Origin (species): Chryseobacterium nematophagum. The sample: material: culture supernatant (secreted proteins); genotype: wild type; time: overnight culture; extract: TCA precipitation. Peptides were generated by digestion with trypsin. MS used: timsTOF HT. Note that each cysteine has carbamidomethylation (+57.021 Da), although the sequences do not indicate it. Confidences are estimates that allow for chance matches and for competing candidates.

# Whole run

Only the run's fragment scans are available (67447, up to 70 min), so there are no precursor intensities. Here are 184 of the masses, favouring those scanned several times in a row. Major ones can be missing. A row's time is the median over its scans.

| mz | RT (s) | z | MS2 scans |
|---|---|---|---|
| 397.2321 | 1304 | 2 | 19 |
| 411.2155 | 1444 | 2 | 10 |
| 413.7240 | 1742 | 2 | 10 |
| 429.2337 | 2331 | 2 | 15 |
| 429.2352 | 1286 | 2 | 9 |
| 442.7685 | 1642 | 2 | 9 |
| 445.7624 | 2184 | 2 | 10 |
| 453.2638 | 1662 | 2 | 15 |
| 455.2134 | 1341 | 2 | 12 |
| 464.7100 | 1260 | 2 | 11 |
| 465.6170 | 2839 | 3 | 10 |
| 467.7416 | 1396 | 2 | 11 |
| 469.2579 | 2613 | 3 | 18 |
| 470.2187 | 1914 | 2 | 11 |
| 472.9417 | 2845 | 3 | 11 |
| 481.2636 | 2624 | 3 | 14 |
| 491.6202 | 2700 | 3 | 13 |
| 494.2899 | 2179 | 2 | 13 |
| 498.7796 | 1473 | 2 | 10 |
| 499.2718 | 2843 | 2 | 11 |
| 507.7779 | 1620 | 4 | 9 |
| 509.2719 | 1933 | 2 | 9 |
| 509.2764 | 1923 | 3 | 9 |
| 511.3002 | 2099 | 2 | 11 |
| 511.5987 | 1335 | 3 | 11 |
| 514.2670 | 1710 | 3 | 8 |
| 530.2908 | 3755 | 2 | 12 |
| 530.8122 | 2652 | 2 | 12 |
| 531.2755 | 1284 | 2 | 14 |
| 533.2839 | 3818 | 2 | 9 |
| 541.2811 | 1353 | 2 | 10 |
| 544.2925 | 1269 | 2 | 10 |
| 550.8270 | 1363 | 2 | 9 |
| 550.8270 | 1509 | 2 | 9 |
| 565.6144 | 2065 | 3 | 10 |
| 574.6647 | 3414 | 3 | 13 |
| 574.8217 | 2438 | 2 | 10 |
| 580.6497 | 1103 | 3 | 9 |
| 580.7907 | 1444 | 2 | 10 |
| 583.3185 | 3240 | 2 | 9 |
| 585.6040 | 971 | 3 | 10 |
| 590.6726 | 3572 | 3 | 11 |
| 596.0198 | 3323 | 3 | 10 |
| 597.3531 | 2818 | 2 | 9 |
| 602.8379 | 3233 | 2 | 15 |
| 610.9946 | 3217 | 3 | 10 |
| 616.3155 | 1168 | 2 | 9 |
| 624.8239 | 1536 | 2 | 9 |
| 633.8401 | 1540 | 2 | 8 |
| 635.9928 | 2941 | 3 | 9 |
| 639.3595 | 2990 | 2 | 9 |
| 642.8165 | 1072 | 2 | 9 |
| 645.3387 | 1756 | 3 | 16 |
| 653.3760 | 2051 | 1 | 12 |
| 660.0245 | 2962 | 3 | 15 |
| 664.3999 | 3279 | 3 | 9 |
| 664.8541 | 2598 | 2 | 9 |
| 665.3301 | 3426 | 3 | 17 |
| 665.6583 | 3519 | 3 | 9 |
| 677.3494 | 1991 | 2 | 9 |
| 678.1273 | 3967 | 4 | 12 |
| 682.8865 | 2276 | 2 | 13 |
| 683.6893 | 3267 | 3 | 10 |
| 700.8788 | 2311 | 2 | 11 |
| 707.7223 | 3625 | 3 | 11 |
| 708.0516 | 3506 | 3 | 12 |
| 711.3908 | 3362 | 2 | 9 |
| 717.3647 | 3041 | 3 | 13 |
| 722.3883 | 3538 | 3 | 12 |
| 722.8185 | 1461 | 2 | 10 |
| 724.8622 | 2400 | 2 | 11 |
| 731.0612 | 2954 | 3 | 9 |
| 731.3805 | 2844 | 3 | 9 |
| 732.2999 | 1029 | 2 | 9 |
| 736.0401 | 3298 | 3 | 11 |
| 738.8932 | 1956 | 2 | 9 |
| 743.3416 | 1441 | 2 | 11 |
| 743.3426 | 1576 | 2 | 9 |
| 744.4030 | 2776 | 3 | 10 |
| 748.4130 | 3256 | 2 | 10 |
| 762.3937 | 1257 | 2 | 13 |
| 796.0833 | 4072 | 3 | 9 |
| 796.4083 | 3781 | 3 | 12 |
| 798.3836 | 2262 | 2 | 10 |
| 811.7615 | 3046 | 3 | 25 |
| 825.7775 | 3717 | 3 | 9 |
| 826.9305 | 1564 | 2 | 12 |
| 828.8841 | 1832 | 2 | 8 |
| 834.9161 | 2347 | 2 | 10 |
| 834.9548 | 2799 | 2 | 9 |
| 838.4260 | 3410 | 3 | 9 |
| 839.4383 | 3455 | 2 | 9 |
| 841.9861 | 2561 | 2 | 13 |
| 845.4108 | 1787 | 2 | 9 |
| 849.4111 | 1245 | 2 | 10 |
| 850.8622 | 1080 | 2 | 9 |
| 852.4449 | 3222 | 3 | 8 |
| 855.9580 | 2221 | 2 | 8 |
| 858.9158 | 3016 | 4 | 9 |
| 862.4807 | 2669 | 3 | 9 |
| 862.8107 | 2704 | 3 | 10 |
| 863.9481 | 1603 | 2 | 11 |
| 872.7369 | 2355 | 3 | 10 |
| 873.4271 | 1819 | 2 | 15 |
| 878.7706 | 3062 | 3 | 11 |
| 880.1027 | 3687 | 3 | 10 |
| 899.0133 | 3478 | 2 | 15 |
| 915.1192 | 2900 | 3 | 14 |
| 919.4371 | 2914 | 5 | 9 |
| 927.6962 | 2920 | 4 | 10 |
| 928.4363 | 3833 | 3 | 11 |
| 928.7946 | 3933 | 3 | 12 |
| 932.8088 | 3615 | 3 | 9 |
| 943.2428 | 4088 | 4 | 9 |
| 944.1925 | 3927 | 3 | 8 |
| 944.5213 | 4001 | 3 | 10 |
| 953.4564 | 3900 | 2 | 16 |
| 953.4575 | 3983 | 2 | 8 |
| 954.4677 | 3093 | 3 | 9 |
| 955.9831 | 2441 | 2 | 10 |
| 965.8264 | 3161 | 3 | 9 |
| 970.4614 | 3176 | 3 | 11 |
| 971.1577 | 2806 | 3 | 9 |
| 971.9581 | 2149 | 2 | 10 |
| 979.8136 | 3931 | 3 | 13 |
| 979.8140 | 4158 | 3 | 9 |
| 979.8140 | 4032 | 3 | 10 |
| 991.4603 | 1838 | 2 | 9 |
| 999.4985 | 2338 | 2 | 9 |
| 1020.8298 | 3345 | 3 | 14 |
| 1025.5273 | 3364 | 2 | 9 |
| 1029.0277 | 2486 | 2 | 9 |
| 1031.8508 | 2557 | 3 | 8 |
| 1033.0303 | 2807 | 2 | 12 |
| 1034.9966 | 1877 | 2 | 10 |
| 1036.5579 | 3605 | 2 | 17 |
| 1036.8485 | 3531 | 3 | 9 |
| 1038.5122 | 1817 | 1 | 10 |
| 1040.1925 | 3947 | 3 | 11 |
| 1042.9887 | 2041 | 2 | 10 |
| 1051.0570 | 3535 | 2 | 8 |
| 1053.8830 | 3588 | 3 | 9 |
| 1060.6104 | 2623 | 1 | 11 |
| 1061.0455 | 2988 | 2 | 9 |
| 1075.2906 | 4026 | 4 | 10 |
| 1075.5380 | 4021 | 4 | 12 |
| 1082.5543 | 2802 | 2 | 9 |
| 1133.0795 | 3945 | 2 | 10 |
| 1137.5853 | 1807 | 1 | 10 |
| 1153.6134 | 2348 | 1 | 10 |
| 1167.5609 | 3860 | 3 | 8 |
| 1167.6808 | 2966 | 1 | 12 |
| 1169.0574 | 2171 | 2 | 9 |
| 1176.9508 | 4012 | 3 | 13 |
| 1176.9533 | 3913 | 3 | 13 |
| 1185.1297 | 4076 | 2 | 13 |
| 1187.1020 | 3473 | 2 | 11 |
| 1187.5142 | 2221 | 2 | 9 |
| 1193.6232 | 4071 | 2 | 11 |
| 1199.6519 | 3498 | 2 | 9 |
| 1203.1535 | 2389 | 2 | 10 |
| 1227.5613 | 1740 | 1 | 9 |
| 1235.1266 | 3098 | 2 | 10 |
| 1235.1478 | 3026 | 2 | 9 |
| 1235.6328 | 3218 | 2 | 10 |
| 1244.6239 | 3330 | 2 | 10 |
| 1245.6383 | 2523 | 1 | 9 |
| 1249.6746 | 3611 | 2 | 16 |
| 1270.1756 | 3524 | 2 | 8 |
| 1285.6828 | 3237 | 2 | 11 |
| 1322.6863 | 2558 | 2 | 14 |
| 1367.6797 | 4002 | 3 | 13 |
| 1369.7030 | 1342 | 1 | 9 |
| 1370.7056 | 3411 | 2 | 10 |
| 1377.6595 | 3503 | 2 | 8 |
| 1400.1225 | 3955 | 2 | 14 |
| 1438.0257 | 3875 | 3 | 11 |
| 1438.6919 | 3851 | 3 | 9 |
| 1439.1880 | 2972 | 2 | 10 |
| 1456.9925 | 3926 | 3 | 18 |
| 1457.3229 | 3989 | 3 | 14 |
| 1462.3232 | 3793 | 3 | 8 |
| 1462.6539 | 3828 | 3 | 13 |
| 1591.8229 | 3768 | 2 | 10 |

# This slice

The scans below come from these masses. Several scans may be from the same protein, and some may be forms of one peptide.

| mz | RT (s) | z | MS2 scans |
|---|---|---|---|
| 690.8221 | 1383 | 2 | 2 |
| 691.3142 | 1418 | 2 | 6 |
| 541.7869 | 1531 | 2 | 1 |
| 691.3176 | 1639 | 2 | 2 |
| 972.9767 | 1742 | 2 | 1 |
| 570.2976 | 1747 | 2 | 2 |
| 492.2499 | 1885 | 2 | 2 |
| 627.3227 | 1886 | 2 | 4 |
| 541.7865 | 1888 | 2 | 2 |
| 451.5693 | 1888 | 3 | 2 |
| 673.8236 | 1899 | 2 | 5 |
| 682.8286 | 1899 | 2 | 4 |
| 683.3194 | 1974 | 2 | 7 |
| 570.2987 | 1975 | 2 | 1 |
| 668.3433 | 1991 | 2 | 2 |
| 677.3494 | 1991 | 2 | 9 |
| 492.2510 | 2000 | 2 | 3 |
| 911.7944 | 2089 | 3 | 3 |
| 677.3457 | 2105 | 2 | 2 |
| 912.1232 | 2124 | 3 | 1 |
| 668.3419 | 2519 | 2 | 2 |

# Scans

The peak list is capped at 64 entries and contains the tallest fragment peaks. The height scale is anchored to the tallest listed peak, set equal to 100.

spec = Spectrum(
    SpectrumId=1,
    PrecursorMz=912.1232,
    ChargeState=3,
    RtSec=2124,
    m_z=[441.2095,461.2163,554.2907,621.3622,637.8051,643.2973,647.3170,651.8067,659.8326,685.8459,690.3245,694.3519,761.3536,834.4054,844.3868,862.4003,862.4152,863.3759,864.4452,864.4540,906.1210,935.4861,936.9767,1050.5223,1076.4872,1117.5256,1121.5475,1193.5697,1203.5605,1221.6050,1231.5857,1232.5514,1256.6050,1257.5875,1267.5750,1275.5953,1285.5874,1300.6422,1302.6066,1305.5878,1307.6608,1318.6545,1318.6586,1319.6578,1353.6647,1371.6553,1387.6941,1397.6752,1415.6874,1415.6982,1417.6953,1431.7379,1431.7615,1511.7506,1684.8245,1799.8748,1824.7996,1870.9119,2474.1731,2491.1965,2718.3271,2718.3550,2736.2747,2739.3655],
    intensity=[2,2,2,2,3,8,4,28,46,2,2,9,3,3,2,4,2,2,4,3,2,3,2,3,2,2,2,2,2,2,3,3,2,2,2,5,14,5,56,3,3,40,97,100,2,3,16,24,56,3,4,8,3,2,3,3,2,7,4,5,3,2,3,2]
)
Peptide matches:
- AKTCSVNTPTGNAIPTANAGADYTIPK picked at isotope +1 [highly likely]
- AKTCSVNTPTGNAIPTAN(deam)AGADYTIPK [less likely]
A deamidated peptide is hard to tell from a heavier isotope of the unmodified one.
Protein: T9SS C-terminal target domain-containing protein (D1632_11050, A0A3M7LD22)
Annotation, taking the likeliest candidate:
internal PTGNA	441.21
b4	461.22
internal PTGNAI	554.29
y5	621.36
b13-NH3++	643.30
b6	647.32
b13++	651.81
y13++	659.83
b7	761.35
b17-NH3++	834.41
b8-H2O	844.39
b8	862.42
y8	864.45
parent-NH3+++	906.12
y9	935.49
b11	1117.53
y12	1221.61
b13-NH3	1285.59
y13-H2O	1300.64
b13	1302.61
y13	1318.66
y13 M+1	1319.66
a14	1387.69
b14-H2O	1397.68
b14	1415.70
y14	1431.74
b17	1684.82

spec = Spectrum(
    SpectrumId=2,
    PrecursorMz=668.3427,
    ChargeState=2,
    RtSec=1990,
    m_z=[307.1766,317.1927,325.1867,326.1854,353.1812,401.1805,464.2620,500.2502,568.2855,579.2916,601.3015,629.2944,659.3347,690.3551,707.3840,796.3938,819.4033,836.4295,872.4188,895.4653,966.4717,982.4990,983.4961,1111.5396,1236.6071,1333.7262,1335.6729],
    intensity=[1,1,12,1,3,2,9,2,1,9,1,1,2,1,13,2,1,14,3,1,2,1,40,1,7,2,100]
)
Peptide matches:
- VN(-nh3)GVFEKDFAAR [more likely than not]
Protein: T9SS C-terminal target domain-containing protein (D1632_11050, A0A3M7LD22), if the peptide is right
Annotation:
y3	317.19
a4	325.19
b4	353.18
internal N(-nh3)GVF	401.18
y4	464.26
b5	500.25
y5	579.29
a6	601.30
b6	629.29
parent-H2O++	659.33
y6-NH3	690.36
y6	707.38
y7-NH3	819.40
y7	836.43
b8	872.42
y8-NH3	966.47
y8	983.50
y11	1236.61
parent	1335.67

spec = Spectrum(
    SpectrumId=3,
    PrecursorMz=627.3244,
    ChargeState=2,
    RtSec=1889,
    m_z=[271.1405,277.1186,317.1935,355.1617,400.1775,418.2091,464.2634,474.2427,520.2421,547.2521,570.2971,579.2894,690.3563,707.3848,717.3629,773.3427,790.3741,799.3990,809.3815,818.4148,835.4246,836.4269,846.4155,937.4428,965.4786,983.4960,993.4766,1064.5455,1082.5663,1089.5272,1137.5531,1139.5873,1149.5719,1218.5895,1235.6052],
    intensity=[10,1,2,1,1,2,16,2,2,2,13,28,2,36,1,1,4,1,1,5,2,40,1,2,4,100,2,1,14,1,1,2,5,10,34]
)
Peptide matches:
- NGVFEKDFAAR [almost certain]
Protein: T9SS C-terminal target domain-containing protein (D1632_11050, A0A3M7LD22)
Annotation:
b3	271.14
internal FE	277.12
y3	317.19
b4	418.21
y4	464.26
internal FEKD	520.24
b5	547.25
y10++	570.30
y5	579.29
y6-NH3	690.36
y6	707.38
b7-NH3	773.34
b7	790.37
y7-H2O	818.41
y7	836.43
b8	937.44
y8-H2O	965.48
y8	983.50
y9-H2O	1064.55
y9	1082.57
y10	1139.59

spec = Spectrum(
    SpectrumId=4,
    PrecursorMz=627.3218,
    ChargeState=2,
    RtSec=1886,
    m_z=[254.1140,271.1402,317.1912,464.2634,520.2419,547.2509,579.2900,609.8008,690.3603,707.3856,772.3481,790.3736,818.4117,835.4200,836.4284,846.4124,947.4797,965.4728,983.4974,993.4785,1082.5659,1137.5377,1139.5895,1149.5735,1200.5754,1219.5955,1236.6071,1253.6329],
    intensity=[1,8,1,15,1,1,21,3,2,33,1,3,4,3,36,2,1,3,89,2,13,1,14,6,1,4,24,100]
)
Same precursor as scan 3 and at about the same time. Recurring here: that scan's y3, y4, y5, y6, y7, y8, y9 and y10.
Peptide matches:
- NGVFEKDFAAR [almost certain]
Protein: T9SS C-terminal target domain-containing protein (D1632_11050, A0A3M7LD22)
Annotation:
b3-NH3	254.11
b3	271.14
y3	317.19
y4	464.26
internal FEKD	520.24
b5	547.25
y5	579.29
y6-NH3	690.36
y6	707.39
b7	790.37
y7-H2O	818.41
y7	836.43
y8	983.50
y9	1082.57
y10	1139.59
parent	1253.63

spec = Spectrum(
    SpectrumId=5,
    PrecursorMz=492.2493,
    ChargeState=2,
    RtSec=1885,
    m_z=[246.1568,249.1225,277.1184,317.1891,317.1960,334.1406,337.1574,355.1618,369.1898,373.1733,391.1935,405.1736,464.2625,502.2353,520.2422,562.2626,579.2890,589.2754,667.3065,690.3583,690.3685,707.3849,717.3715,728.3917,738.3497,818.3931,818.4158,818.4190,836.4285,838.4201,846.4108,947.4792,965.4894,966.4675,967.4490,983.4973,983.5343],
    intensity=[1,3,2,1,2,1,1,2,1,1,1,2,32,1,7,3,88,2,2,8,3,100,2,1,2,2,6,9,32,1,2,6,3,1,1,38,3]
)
Against scan 4, this peptide measures about 270.15 Da lighter. Recurring here: scan 4's y3, y4, y5, y6 and y7.
Peptide matches:
- FEKDFAAR [almost certain]
Protein: T9SS C-terminal target domain-containing protein (D1632_11050, A0A3M7LD22)
Annotation:
y2	246.16
a2	249.12
b2	277.12
y3	317.20
internal DFA	334.14
internal EKD-H2O	355.16
internal EKD	373.17
y4	464.26
b4-H2O	502.24
b4	520.24
y5-NH3	562.26
y5	579.29
b5	667.31
y6-NH3	690.36
y6	707.38
b6	738.35
y7-H2O	818.42
y7	836.43
parent	983.50

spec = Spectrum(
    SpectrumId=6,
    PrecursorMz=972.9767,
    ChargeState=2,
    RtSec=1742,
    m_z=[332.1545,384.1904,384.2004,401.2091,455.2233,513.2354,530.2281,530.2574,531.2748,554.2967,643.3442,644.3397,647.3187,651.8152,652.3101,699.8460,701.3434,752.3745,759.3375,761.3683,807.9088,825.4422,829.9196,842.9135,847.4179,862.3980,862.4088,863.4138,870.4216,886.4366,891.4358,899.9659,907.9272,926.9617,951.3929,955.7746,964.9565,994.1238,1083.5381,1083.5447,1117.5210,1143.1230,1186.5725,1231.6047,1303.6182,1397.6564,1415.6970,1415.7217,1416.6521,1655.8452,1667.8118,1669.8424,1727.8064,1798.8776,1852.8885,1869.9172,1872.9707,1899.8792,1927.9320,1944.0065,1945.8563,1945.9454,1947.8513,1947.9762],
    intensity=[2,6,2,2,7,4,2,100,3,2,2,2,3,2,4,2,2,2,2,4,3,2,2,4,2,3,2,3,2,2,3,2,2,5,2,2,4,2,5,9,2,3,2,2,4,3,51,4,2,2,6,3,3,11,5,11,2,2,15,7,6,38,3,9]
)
Peptide matches:
- AKTCSVNTPTGNAIPTANAG [almost certain]
Protein: T9SS C-terminal target domain-containing protein (D1632_11050, A0A3M7LD22)
Annotation:
y4	332.15
internal PTAN	384.19
internal PTANA	455.22
y6-NH3	513.24
y6	530.26
internal PTGNAI	554.30
y7	643.34
b6	647.32
b13++	651.82
b7	761.37
b17++	842.91
b8	862.41
b18-NH3++	891.44
y12	1083.54
b14	1415.70
b17-NH3	1667.81
y18-H2O	1727.81
b18	1798.88
b19-NH3	1852.89
b19	1869.92

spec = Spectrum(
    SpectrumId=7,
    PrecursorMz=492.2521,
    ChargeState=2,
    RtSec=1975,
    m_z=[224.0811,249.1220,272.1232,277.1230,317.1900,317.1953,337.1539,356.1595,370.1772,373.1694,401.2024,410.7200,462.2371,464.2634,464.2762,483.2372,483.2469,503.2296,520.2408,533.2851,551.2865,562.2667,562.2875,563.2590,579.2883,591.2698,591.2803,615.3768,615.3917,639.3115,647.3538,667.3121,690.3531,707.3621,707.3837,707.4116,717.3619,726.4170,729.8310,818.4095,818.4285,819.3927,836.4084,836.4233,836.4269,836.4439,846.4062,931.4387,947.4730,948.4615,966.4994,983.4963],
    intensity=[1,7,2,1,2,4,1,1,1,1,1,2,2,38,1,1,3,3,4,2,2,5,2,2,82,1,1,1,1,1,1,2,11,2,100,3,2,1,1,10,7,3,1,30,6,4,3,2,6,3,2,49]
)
The same precursor as scan 5, but 2 min later. The peaks in common include that scan's b2, b4, b5, y3, y4, y5, y6 and y7.
Peptide matches:
- FEKDFAAR [almost certain]
Protein: T9SS C-terminal target domain-containing protein (D1632_11050, A0A3M7LD22)
Annotation:
a2	249.12
b2	277.12
y3	317.20
internal KDFA	462.24
y4	464.26
parent-H2O++	483.25
b4	520.24
y5-NH3	562.27
y5	579.29
a5	639.31
b5	667.31
y6-NH3	690.35
y6	707.38
y7-H2O	818.41
y7-NH3	819.39
y7	836.43
parent	983.50

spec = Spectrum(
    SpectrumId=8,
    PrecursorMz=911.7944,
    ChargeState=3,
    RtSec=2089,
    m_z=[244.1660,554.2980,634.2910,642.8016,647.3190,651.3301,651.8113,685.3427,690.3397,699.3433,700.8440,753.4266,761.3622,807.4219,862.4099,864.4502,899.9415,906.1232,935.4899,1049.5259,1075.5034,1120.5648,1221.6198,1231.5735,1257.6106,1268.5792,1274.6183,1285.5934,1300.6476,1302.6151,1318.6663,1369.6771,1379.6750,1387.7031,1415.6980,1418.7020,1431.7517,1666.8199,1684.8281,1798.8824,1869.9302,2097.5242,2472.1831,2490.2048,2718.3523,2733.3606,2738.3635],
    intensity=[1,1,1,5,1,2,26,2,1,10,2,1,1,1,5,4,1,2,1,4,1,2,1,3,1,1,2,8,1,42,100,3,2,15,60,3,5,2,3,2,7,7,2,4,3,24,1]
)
Compared with scan 6, the neutral mass is about 788.42 Da heavier. Recurring here: that scan's b6, b7, b8, b13++, b14, b18 and b19. Shifted by that mass: that scan's y4 to 1120.56 (y11 here), y6 to 1318.67 (y13 here), y7 to 1431.75 (y14 here).
Peptide matches:
- AKTCSVNTPTGNAIPTANAGADYTIPK [almost certain]
Protein: T9SS C-terminal target domain-containing protein (D1632_11050, A0A3M7LD22)
Annotation:
y2	244.17
internal PTGNAI	554.30
b13-H2O++	642.80
b6	647.32
y13-NH3++	651.33
b13++	651.81
b14-H2O++	699.34
b7	761.36
y7	807.42
b8	862.41
y8	864.45
b18++	899.94
parent-NH3+++	906.12
y9	935.49
y10	1049.53
y11	1120.56
y12	1221.62
b12	1231.57
a13	1274.62
b13-NH3	1285.59
y13-H2O	1300.65
b13	1302.62
y13	1318.67
a14	1387.70
b14	1415.70
y14	1431.75
b17-H2O	1666.82
b17	1684.83
b18	1798.88
b19	1869.93
b25-H2O	2472.18
b25	2490.20
parent	2733.36

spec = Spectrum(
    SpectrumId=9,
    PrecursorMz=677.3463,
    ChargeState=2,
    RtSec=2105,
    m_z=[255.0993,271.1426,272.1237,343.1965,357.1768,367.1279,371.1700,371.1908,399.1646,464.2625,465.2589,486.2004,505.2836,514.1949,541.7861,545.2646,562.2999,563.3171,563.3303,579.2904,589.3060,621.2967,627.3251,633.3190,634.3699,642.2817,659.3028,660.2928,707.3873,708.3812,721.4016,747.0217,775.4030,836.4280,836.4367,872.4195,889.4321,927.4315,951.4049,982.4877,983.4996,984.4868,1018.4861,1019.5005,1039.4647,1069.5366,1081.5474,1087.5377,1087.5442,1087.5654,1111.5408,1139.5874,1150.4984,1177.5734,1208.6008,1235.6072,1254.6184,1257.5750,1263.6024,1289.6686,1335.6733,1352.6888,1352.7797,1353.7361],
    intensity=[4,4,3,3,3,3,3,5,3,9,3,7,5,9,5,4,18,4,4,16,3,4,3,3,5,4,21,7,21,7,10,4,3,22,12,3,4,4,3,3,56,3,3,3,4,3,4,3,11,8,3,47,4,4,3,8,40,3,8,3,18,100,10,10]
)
Relative to scan 3, this peptide measures about 100.04 Da heavier. The peaks in common include scan 3's y4, y5, y6, y7, y8 and y10. Shifted by that mass: that scan's b3 to 371.19 (b4 here).
Peptide matches:
- VN(deam)GVFEKDFAAR [highly likely]
Protein: T9SS C-terminal target domain-containing protein (D1632_11050, A0A3M7LD22)
Annotation:
b3-NH3	255.10
b3	272.12
a4	343.20
b4	371.19
y4	464.26
y9++	541.79
y5	579.29
y6	707.39
b7	775.40
y7	836.43
b8-H2O	872.42
y8	983.50
b9-H2O	1019.50
y10	1139.59
y11	1254.62

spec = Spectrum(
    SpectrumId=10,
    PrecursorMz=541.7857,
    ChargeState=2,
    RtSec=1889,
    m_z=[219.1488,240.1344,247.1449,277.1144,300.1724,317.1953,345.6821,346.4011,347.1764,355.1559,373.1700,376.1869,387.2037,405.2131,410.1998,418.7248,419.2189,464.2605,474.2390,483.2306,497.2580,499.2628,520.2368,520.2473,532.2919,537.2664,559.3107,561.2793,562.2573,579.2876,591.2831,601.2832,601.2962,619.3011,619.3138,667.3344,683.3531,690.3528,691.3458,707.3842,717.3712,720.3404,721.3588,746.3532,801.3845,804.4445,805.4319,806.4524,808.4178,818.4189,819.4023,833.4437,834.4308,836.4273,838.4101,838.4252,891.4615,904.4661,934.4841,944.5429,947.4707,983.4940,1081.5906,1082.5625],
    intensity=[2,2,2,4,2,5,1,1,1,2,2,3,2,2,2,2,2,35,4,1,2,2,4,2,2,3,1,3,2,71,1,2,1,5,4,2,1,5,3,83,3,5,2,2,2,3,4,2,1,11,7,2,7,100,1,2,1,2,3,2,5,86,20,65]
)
Against scan 7, the neutral mass is about 99.07 Da heavier. The peaks in common include that scan's y3, y4, y5, y6 and y7. Shifted by that mass: scan 7's b2 to 376.19 (b3 here), b4 to 619.31 (b5 here).
Peptide matches:
- VFEKDFAAR [almost certain]
Protein: T9SS C-terminal target domain-containing protein (D1632_11050, A0A3M7LD22)
Annotation:
a2	219.15
b2	247.14
y3-NH3	300.17
y3	317.20
y6-NH3++	345.68
internal EKD	373.17
b3	376.19
internal FEK-H2O	387.20
internal FEK	405.21
b7-H2O++	410.20
y7++	418.72
b7++	419.22
y4	464.26
y5-H2O	561.28
y5-NH3	562.26
y5	579.29
b5-H2O	601.30
b5	619.31
y6-NH3	690.35
y6	707.38
y7-H2O	818.42
b7-H2O	819.40
y7	836.43
y8	983.49
parent	1082.56

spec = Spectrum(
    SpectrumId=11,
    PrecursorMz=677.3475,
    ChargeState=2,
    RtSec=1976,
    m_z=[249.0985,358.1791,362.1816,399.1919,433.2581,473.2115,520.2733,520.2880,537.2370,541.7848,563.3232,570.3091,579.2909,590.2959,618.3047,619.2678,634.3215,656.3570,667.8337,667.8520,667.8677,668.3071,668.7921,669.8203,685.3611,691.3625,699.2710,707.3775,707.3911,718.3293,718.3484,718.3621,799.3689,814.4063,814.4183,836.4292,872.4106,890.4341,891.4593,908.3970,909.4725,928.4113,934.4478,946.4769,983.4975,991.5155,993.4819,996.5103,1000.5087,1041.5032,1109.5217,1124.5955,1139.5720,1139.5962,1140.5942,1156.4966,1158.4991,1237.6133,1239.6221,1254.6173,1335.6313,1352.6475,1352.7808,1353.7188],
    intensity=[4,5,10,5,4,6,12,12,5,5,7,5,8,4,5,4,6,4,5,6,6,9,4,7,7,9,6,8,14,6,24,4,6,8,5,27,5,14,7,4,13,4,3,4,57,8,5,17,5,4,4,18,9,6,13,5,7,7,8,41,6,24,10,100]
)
Same precursor as scan 9, but 2 min earlier. Shared peaks include that scan's y5, y6, y7, y8, y9++, y10 and y11.
Peptide matches:
- VN(deam)GVFEKDFAAR [almost certain]
Protein: T9SS C-terminal target domain-containing protein (D1632_11050, A0A3M7LD22)
Annotation:
y9++	541.78
y5	579.29
b11++	590.30
y6	707.38
y7	836.43
b8-H2O	872.41
b8	890.43
y8	983.50
y10	1139.60
y11	1254.62

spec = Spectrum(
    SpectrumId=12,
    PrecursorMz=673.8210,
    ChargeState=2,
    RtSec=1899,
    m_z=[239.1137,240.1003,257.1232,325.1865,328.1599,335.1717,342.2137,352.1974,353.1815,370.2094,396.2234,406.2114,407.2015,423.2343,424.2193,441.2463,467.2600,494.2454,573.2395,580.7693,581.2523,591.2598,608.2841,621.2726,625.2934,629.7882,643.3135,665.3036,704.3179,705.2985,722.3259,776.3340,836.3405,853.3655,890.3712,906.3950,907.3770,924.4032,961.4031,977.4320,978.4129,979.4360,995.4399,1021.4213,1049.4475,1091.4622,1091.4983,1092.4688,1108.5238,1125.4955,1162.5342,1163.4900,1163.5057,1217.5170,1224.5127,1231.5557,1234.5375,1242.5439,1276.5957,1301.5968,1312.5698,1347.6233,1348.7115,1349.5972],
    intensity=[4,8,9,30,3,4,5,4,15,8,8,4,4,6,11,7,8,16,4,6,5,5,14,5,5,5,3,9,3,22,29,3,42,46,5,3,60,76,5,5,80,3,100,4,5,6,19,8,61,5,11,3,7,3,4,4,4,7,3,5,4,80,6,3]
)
Peptide matches: no confident match

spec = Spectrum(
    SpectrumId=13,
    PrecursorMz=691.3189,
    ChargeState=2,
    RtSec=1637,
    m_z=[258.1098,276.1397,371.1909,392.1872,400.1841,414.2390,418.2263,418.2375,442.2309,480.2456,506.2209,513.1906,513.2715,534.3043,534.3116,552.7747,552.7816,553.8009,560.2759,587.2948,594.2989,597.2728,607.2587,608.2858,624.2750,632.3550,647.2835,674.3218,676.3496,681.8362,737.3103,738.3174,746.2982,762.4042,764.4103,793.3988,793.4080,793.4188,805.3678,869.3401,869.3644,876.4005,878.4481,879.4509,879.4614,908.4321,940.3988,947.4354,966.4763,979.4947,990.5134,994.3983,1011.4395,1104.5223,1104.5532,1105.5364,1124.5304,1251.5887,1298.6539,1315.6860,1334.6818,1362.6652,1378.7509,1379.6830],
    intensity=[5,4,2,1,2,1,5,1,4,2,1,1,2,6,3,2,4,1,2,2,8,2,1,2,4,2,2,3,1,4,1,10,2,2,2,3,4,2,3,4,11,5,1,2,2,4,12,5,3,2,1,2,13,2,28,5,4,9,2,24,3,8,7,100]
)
Peptide matches:
- AN(deam)ALAAMNNSM(ox)TR [highly likely]
Protein: T9SS C-terminal target domain-containing protein (D1632_11050, A0A3M7LD22)
Annotation:
b3	258.11
b4	371.19
a5	414.24
b5	442.23
y9++	506.22
b6	513.27
y5-CH4SO	560.28
y5-NH3	607.26
y5	624.28
y12-NH3++	647.28
y6-CH4SO	674.32
y6	738.32
y7-CH4SO	805.37
y7	869.36
y8-CH4SO	876.40
y8	940.40
y9-CH4SO	947.44
y9-NH3	994.40
y9	1011.44
y10	1124.53

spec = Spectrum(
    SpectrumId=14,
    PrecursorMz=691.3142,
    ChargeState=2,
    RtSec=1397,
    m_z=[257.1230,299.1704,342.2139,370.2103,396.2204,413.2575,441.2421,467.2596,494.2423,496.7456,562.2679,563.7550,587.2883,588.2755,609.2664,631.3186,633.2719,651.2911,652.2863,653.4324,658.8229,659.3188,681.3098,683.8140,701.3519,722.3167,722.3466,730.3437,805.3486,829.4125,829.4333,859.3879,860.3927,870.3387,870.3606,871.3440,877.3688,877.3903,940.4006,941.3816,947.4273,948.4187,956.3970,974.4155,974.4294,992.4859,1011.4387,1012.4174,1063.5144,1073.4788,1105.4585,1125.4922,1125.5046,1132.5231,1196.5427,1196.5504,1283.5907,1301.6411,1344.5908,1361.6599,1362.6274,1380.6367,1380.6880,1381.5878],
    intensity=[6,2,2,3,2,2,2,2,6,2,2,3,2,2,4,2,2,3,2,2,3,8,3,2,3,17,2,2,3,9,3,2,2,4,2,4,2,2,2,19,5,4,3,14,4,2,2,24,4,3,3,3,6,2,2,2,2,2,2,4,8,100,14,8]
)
Peptide matches:
- ANALAAM(ox)NN(deam)SMTR [highly likely]
Protein: T9SS C-terminal target domain-containing protein (D1632_11050, A0A3M7LD22)
Annotation:
b3	257.12
internal NAL	299.17
a4	342.21
b4	370.21
b5	441.24
y4	494.24
y5	609.27
b7	659.32
y7	870.34
y7 M+1	871.34
y8	941.38
y9-CH4SO	948.42
y9	1012.42
y10	1125.50
y11	1196.54

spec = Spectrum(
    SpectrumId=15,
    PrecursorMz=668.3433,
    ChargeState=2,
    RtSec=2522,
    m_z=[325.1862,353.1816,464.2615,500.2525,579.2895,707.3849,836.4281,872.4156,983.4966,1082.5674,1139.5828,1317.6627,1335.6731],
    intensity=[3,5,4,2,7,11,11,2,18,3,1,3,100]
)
Relative to scan 9, the neutral mass is about 18.01 Da lighter. Recurring here: that scan's y4, y5, y6, y7, y8 and y10. Shifted by that mass: that scan's b4 to 353.18.
Peptide matches:
- VN(-nh3)GVFEKDFAAR [more likely than not]
Protein: T9SS C-terminal target domain-containing protein (D1632_11050, A0A3M7LD22), if the peptide is right
Annotation:
a4	325.19
b4	353.18
y4	464.26
b5	500.25
y5	579.29
y6	707.38
y7	836.43
b8	872.42
y8	983.50
y9	1082.57
y10	1139.58
parent	1335.67

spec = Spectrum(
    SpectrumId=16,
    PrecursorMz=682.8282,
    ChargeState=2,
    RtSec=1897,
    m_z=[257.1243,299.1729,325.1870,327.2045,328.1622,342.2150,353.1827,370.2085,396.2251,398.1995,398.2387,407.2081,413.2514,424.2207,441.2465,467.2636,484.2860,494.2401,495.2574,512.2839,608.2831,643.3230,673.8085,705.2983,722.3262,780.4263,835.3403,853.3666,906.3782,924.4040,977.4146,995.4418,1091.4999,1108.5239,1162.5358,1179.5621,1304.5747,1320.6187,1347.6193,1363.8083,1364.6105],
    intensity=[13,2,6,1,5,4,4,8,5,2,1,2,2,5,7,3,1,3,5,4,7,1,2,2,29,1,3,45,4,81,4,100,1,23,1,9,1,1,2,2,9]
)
Compared with scan 14, this peptide measures about 16.97 Da lighter. The peaks in common include scan 14's b3, b4, b5 and y4. Moved by the same mass: that scan's y7 to 853.37, y8 to 924.40, y9 to 995.44, y10 to 1108.52, y11 to 1179.56.
Peptide matches:
- ANALAAMNNSMTR [almost certain]
Protein: T9SS C-terminal target domain-containing protein (D1632_11050, A0A3M7LD22)
Annotation:
b3	257.12
internal NAL	299.17
internal ALAA	327.20
a4	342.22
b4-NH3	353.18
b4	370.21
y3	407.21
a5	413.25
b5-NH3	424.22
b5	441.25
a6	484.29
y4	494.24
b6-NH3	495.26
b6	512.28
y5	608.28
b7	643.32
y6-NH3	705.30
y6	722.33
y7	853.37
y8	924.40
y9	995.44
y10-NH3	1091.50
y10	1108.52
y11-NH3	1162.54
y11	1179.56

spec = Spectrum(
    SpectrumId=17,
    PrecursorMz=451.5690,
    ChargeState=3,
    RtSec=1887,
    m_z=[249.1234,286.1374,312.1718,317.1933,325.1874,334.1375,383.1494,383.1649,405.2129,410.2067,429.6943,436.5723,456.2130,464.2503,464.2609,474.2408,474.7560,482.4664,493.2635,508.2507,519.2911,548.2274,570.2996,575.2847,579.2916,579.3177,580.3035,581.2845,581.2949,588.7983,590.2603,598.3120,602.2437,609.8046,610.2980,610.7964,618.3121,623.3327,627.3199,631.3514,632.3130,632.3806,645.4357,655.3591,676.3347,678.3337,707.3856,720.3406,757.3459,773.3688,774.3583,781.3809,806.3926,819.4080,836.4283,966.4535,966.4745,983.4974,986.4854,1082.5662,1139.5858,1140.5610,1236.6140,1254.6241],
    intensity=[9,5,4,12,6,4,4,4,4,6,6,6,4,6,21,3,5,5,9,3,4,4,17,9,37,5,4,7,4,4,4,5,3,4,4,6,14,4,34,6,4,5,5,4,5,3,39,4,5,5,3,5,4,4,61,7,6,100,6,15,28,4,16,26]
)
Compared with scan 9, this peptide measures about 0.99 Da lighter. Recurring here: scan 9's y4, y5, y6, y7, y8 and y10.
Peptide matches:
- VNGVFEKDFAAR [almost certain]
Protein: T9SS C-terminal target domain-containing protein (D1632_11050, A0A3M7LD22)
Annotation:
y3	317.19
internal FEK	405.21
y7-NH3++	410.21
y4	464.26
y10++	570.30
y5	579.29
b11-NH3++	581.28
y11-H2O++	618.31
y11++	627.32
y6	707.39
y7-NH3	819.41
y7	836.43
y8-NH3	966.47
y8	983.50
y9	1082.57
y10	1139.59
y11-NH3	1236.61

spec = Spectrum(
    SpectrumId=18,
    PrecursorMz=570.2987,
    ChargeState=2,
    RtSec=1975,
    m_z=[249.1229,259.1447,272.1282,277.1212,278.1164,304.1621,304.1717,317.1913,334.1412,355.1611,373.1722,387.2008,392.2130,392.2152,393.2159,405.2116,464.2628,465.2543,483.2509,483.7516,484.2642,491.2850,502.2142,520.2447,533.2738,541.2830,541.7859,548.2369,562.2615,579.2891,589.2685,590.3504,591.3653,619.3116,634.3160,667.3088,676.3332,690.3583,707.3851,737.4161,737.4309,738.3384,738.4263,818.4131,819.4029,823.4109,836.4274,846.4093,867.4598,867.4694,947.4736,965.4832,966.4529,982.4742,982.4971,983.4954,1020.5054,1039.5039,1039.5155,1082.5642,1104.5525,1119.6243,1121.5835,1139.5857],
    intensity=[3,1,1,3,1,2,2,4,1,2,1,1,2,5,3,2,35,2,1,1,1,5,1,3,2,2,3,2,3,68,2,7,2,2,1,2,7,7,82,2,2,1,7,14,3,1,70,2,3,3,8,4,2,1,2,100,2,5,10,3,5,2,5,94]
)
Compared with scan 10, this peptide measures about 57.03 Da heavier. Shared peaks include that scan's y3, y4, y5, y6, y7 and y8. Shifted by that mass: scan 10's b2 to 304.16 (b3 here), b5 to 676.33 (b6 here).
Peptide matches:
- GVFEKDFAAR [almost certain]
Protein: T9SS C-terminal target domain-containing protein (D1632_11050, A0A3M7LD22)
Annotation:
internal FE-CO	249.12
internal FE	277.12
b3	304.16
y3	317.19
internal DFA	334.14
internal EKD-H2O	355.16
internal EKD	373.17
internal FEK-H2O	387.20
internal FEK	405.21
y4	464.26
y8-H2O++	483.25
y8-H2O++ M+1	483.75
internal FEKD	520.24
y9-NH3++	533.27
y9++	541.79
y5-NH3	562.26
y5	579.29
b6	676.33
y6-NH3	690.36
y6	707.39
y7-H2O	818.41
y7-NH3	819.40
y7	836.43
b9	965.48
y8	983.50
y9	1082.56
parent	1139.59

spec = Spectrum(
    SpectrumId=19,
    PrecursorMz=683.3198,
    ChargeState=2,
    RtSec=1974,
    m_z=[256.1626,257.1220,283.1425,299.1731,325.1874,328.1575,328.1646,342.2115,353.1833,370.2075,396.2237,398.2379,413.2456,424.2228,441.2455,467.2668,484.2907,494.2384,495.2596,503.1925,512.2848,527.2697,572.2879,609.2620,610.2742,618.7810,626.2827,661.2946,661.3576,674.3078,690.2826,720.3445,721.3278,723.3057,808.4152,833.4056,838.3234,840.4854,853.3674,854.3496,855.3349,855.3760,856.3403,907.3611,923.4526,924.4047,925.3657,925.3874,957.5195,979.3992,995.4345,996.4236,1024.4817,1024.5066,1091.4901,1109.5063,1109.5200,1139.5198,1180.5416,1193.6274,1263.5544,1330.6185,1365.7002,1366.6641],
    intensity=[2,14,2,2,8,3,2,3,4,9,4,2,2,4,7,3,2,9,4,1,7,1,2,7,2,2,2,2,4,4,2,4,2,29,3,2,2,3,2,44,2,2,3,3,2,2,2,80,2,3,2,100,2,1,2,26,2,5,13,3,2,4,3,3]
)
Compared with scan 16, this peptide measures about 0.98 Da heavier. Shared peaks include that scan's b3, b4, b5, b6 and y4. Moved by the same mass: that scan's y5 to 609.26, y6 to 723.31, y7 to 854.35, y8 to 925.39, y9 to 996.42.
Peptide matches:
- ANALAAMNN(deam)SMTR [almost certain]
Protein: T9SS C-terminal target domain-containing protein (D1632_11050, A0A3M7LD22)
Annotation:
b3	257.12
internal NAL	299.17
a4	342.21
b4-NH3	353.18
b4	370.21
b5-NH3	424.22
b5	441.25
a6	484.29
y4	494.24
b6-NH3	495.26
b6	512.28
y5	609.26
parent-H2O++	674.31
y6	723.31
y7	854.35
y8	925.39
y9-NH3	979.40
y9	996.42
y10-H2O	1091.49
y10	1109.51
y11	1180.54

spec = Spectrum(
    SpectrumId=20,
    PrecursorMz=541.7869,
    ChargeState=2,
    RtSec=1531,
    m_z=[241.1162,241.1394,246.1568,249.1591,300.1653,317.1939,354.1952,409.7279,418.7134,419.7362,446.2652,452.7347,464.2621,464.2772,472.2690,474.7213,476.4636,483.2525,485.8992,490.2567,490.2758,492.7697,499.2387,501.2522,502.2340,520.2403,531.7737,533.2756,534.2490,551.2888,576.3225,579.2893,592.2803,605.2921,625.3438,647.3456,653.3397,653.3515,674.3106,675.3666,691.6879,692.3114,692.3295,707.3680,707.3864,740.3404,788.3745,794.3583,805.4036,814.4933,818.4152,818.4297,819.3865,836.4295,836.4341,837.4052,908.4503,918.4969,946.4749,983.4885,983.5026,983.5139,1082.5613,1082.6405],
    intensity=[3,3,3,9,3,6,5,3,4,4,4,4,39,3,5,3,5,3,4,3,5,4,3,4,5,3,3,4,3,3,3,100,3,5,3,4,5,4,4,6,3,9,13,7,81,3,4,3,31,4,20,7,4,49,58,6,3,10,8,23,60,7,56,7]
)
Same precursor as scan 10, but 6 min earlier. Shared peaks include scan 10's y3, y4, y5, y6, y7 and y8.
Peptide matches:
- VFEKDFAAR [almost certain]
Protein: T9SS C-terminal target domain-containing protein (D1632_11050, A0A3M7LD22)
Annotation:
y2	246.16
y3-NH3	300.17
y3	317.19
y6++	354.20
y7++	418.71
y4	464.26
y8-H2O++	483.25
internal FEKD	520.24
parent-NH3++	533.28
y5	579.29
y6	707.39
y7-H2O	818.42
y7	836.43
b7	837.41
b8	908.45
y8	983.49
parent	1082.56

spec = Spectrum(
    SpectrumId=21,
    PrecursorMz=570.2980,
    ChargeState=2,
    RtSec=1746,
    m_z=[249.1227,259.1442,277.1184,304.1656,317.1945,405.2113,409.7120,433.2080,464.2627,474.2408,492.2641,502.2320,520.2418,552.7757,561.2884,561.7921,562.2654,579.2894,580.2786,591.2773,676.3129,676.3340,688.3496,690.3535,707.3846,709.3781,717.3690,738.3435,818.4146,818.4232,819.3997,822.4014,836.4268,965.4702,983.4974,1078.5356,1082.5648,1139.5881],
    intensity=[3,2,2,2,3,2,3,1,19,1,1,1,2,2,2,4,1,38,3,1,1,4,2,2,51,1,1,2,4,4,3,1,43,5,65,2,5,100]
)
The same precursor as scan 18, but 4 min earlier. Shared peaks include scan 18's b9, y3, y4, y5, y6, y7, y8 and y9.
Peptide matches:
- GVFEKDFAAR [almost certain]
Protein: T9SS C-terminal target domain-containing protein (D1632_11050, A0A3M7LD22)
Annotation:
internal FE-CO	249.12
internal FE	277.12
b3	304.17
y3	317.19
a4	405.21
y7-H2O++	409.71
b4	433.21
y4	464.26
b9-H2O++	474.24
internal FEKD	520.24
parent-H2O++	561.29
y5-NH3	562.27
y5	579.29
b6	676.33
y6-NH3	690.35
y6	707.38
y7-H2O	818.41
y7-NH3	819.40
y7	836.43
b9	965.47
y8	983.50
y9	1082.56
parent	1139.59

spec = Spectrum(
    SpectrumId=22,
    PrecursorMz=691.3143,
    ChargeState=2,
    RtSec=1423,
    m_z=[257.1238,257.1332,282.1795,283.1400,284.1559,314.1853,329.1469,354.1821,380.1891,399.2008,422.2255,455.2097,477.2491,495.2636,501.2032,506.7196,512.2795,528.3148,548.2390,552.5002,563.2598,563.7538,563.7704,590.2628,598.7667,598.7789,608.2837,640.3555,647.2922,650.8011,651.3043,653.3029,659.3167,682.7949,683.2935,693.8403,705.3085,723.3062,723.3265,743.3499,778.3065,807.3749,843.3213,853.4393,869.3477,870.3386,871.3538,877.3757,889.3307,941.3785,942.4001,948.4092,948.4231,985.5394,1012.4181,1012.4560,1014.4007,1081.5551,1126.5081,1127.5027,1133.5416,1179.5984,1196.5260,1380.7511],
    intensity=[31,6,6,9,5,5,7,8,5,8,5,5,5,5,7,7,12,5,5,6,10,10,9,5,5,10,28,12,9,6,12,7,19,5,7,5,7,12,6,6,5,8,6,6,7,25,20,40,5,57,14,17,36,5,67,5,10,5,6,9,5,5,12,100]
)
Same precursor as scan 14 and at about the same time. A modification may sit on another residue here, which would move the fragments between the two sites. Recurring here: that scan's b3, b7, y7, y8, y9 and y11.
Peptide matches:
- ANALAAM(ox)N(deam)NSMTR [highly likely]
Protein: T9SS C-terminal target domain-containing protein (D1632_11050, A0A3M7LD22)
Annotation:
b3	257.12
b6-NH3	495.26
y9++	506.72
b6	512.28
y10++	563.26
y5-H2O	590.26
y11++	598.78
y5	608.28
y12-NH3++	647.29
b7	659.32
parent-NH3++	682.79
parent-NH3++ M+1	683.29
y6-H2O	705.31
y6	723.31
y7	870.34
b9-NH3	871.35
y8-CH4SO	877.38
y8	941.38
y9-CH4SO	948.42
y9	1012.42
y11	1196.53

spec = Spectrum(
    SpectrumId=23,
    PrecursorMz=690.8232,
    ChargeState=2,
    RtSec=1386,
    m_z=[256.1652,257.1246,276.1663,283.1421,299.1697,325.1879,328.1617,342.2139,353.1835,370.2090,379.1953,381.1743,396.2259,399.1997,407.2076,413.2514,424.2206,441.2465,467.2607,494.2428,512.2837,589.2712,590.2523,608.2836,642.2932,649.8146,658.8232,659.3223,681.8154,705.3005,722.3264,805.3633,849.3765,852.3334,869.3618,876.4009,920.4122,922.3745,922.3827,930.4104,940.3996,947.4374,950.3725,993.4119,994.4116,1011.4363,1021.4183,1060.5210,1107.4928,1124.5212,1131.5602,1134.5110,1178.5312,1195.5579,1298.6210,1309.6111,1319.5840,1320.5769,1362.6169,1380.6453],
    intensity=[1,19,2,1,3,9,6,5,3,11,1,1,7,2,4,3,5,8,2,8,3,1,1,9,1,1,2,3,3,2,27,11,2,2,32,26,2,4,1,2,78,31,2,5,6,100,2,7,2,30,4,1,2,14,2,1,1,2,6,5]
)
Compared with scan 14, the neutral mass is about 0.98 Da lighter. The peaks in common include scan 14's b3, b4, b5, b7 and y4. Moved by the same mass: that scan's y5 to 608.28, y7 to 869.36, y8 to 940.40, y9 to 1011.44, y10 to 1124.52.
Peptide matches:
- ANALAAM(ox)NNSMTR [almost certain]
Protein: T9SS C-terminal target domain-containing protein (D1632_11050, A0A3M7LD22)
Annotation:
internal ALA	256.17
b3	257.12
y2	276.17
internal NAL	299.17
a4	342.21
b4-NH3	353.18
b4	370.21
y3	407.21
a5	413.25
b5-NH3	424.22
b5	441.25
y4	494.24
b6	512.28
y11-H2O++	589.27
y5	608.28
b7-NH3	642.29
parent-CH4SO++	658.82
b7	659.32
parent-H2O++	681.82
y6-NH3	705.30
y6	722.33
y7-CH4SO	805.36
y7-NH3	852.33
y7	869.36
y8-CH4SO	876.40
y8-H2O	922.38
y8	940.40
y9-CH4SO	947.44
y9-NH3	994.41
y9	1011.44
y10-CH4SO	1060.52
y10-NH3	1107.49
y10	1124.52
y11-CH4SO	1131.56
y11-NH3	1178.53
y11	1195.56
y12	1309.61
parent	1380.65

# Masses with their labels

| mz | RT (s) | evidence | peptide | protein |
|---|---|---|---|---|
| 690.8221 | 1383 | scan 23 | ANALAAM(ox)NNSMTR | T9SS C-terminal target domain-containing protein (A0A3M7LD22) |
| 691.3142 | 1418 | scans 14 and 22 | ANALAAM(ox)N(deam)NSMTR | T9SS C-terminal target domain-containing protein (A0A3M7LD22) |
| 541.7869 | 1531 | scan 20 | VFEKDFAAR | T9SS C-terminal target domain-containing protein (A0A3M7LD22) |
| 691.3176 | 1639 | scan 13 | AN(deam)ALAAMNNSM(ox)TR | T9SS C-terminal target domain-containing protein (A0A3M7LD22) |
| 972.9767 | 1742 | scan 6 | AKTCSVNTPTGNAIPTANAG | T9SS C-terminal target domain-containing protein (A0A3M7LD22) |
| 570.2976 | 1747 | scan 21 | GVFEKDFAAR | T9SS C-terminal target domain-containing protein (A0A3M7LD22) |
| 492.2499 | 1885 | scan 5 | FEKDFAAR | T9SS C-terminal target domain-containing protein (A0A3M7LD22) |
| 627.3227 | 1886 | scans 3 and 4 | NGVFEKDFAAR | T9SS C-terminal target domain-containing protein (A0A3M7LD22) |
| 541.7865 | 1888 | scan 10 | VFEKDFAAR | T9SS C-terminal target domain-containing protein (A0A3M7LD22) |
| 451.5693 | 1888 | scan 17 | VNGVFEKDFAAR | T9SS C-terminal target domain-containing protein (A0A3M7LD22) |
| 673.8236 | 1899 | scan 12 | not assigned | - |
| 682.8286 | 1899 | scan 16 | ANALAAMNNSMTR | T9SS C-terminal target domain-containing protein (A0A3M7LD22) |
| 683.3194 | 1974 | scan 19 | ANALAAMNN(deam)SMTR | T9SS C-terminal target domain-containing protein (A0A3M7LD22) |
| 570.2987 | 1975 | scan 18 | GVFEKDFAAR | T9SS C-terminal target domain-containing protein (A0A3M7LD22) |
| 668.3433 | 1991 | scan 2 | VN(-nh3)GVFEKDFAAR (uncertain) | T9SS C-terminal target domain-containing protein (A0A3M7LD22), if the peptide is right |
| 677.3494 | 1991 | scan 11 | VN(deam)GVFEKDFAAR | T9SS C-terminal target domain-containing protein (A0A3M7LD22) |
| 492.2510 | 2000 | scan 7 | FEKDFAAR | T9SS C-terminal target domain-containing protein (A0A3M7LD22) |
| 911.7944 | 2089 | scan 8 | AKTCSVNTPTGNAIPTANAGADYTIPK | T9SS C-terminal target domain-containing protein (A0A3M7LD22) |
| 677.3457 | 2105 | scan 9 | VN(deam)GVFEKDFAAR | T9SS C-terminal target domain-containing protein (A0A3M7LD22) |
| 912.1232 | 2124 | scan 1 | AKTCSVNTPTGNAIPTANAGADYTIPK picked at isotope +1 | T9SS C-terminal target domain-containing protein (A0A3M7LD22) |
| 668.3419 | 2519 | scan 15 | VN(-nh3)GVFEKDFAAR (uncertain) | T9SS C-terminal target domain-containing protein (A0A3M7LD22), if the peptide is right |

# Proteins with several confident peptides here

- Scans 1, 3, 4, 5, 6, 7, 8, 9, 10, 11, 13, 14, 16, 17, 18, 19, 20, 21, 22 and 23: 8 peptides of T9SS C-terminal target domain-containing protein (D1632_11050, A0A3M7LD22). These scans cover residues 219-243 and 404-430 of its 975 residues. Scans 2 and 15 may belong here too.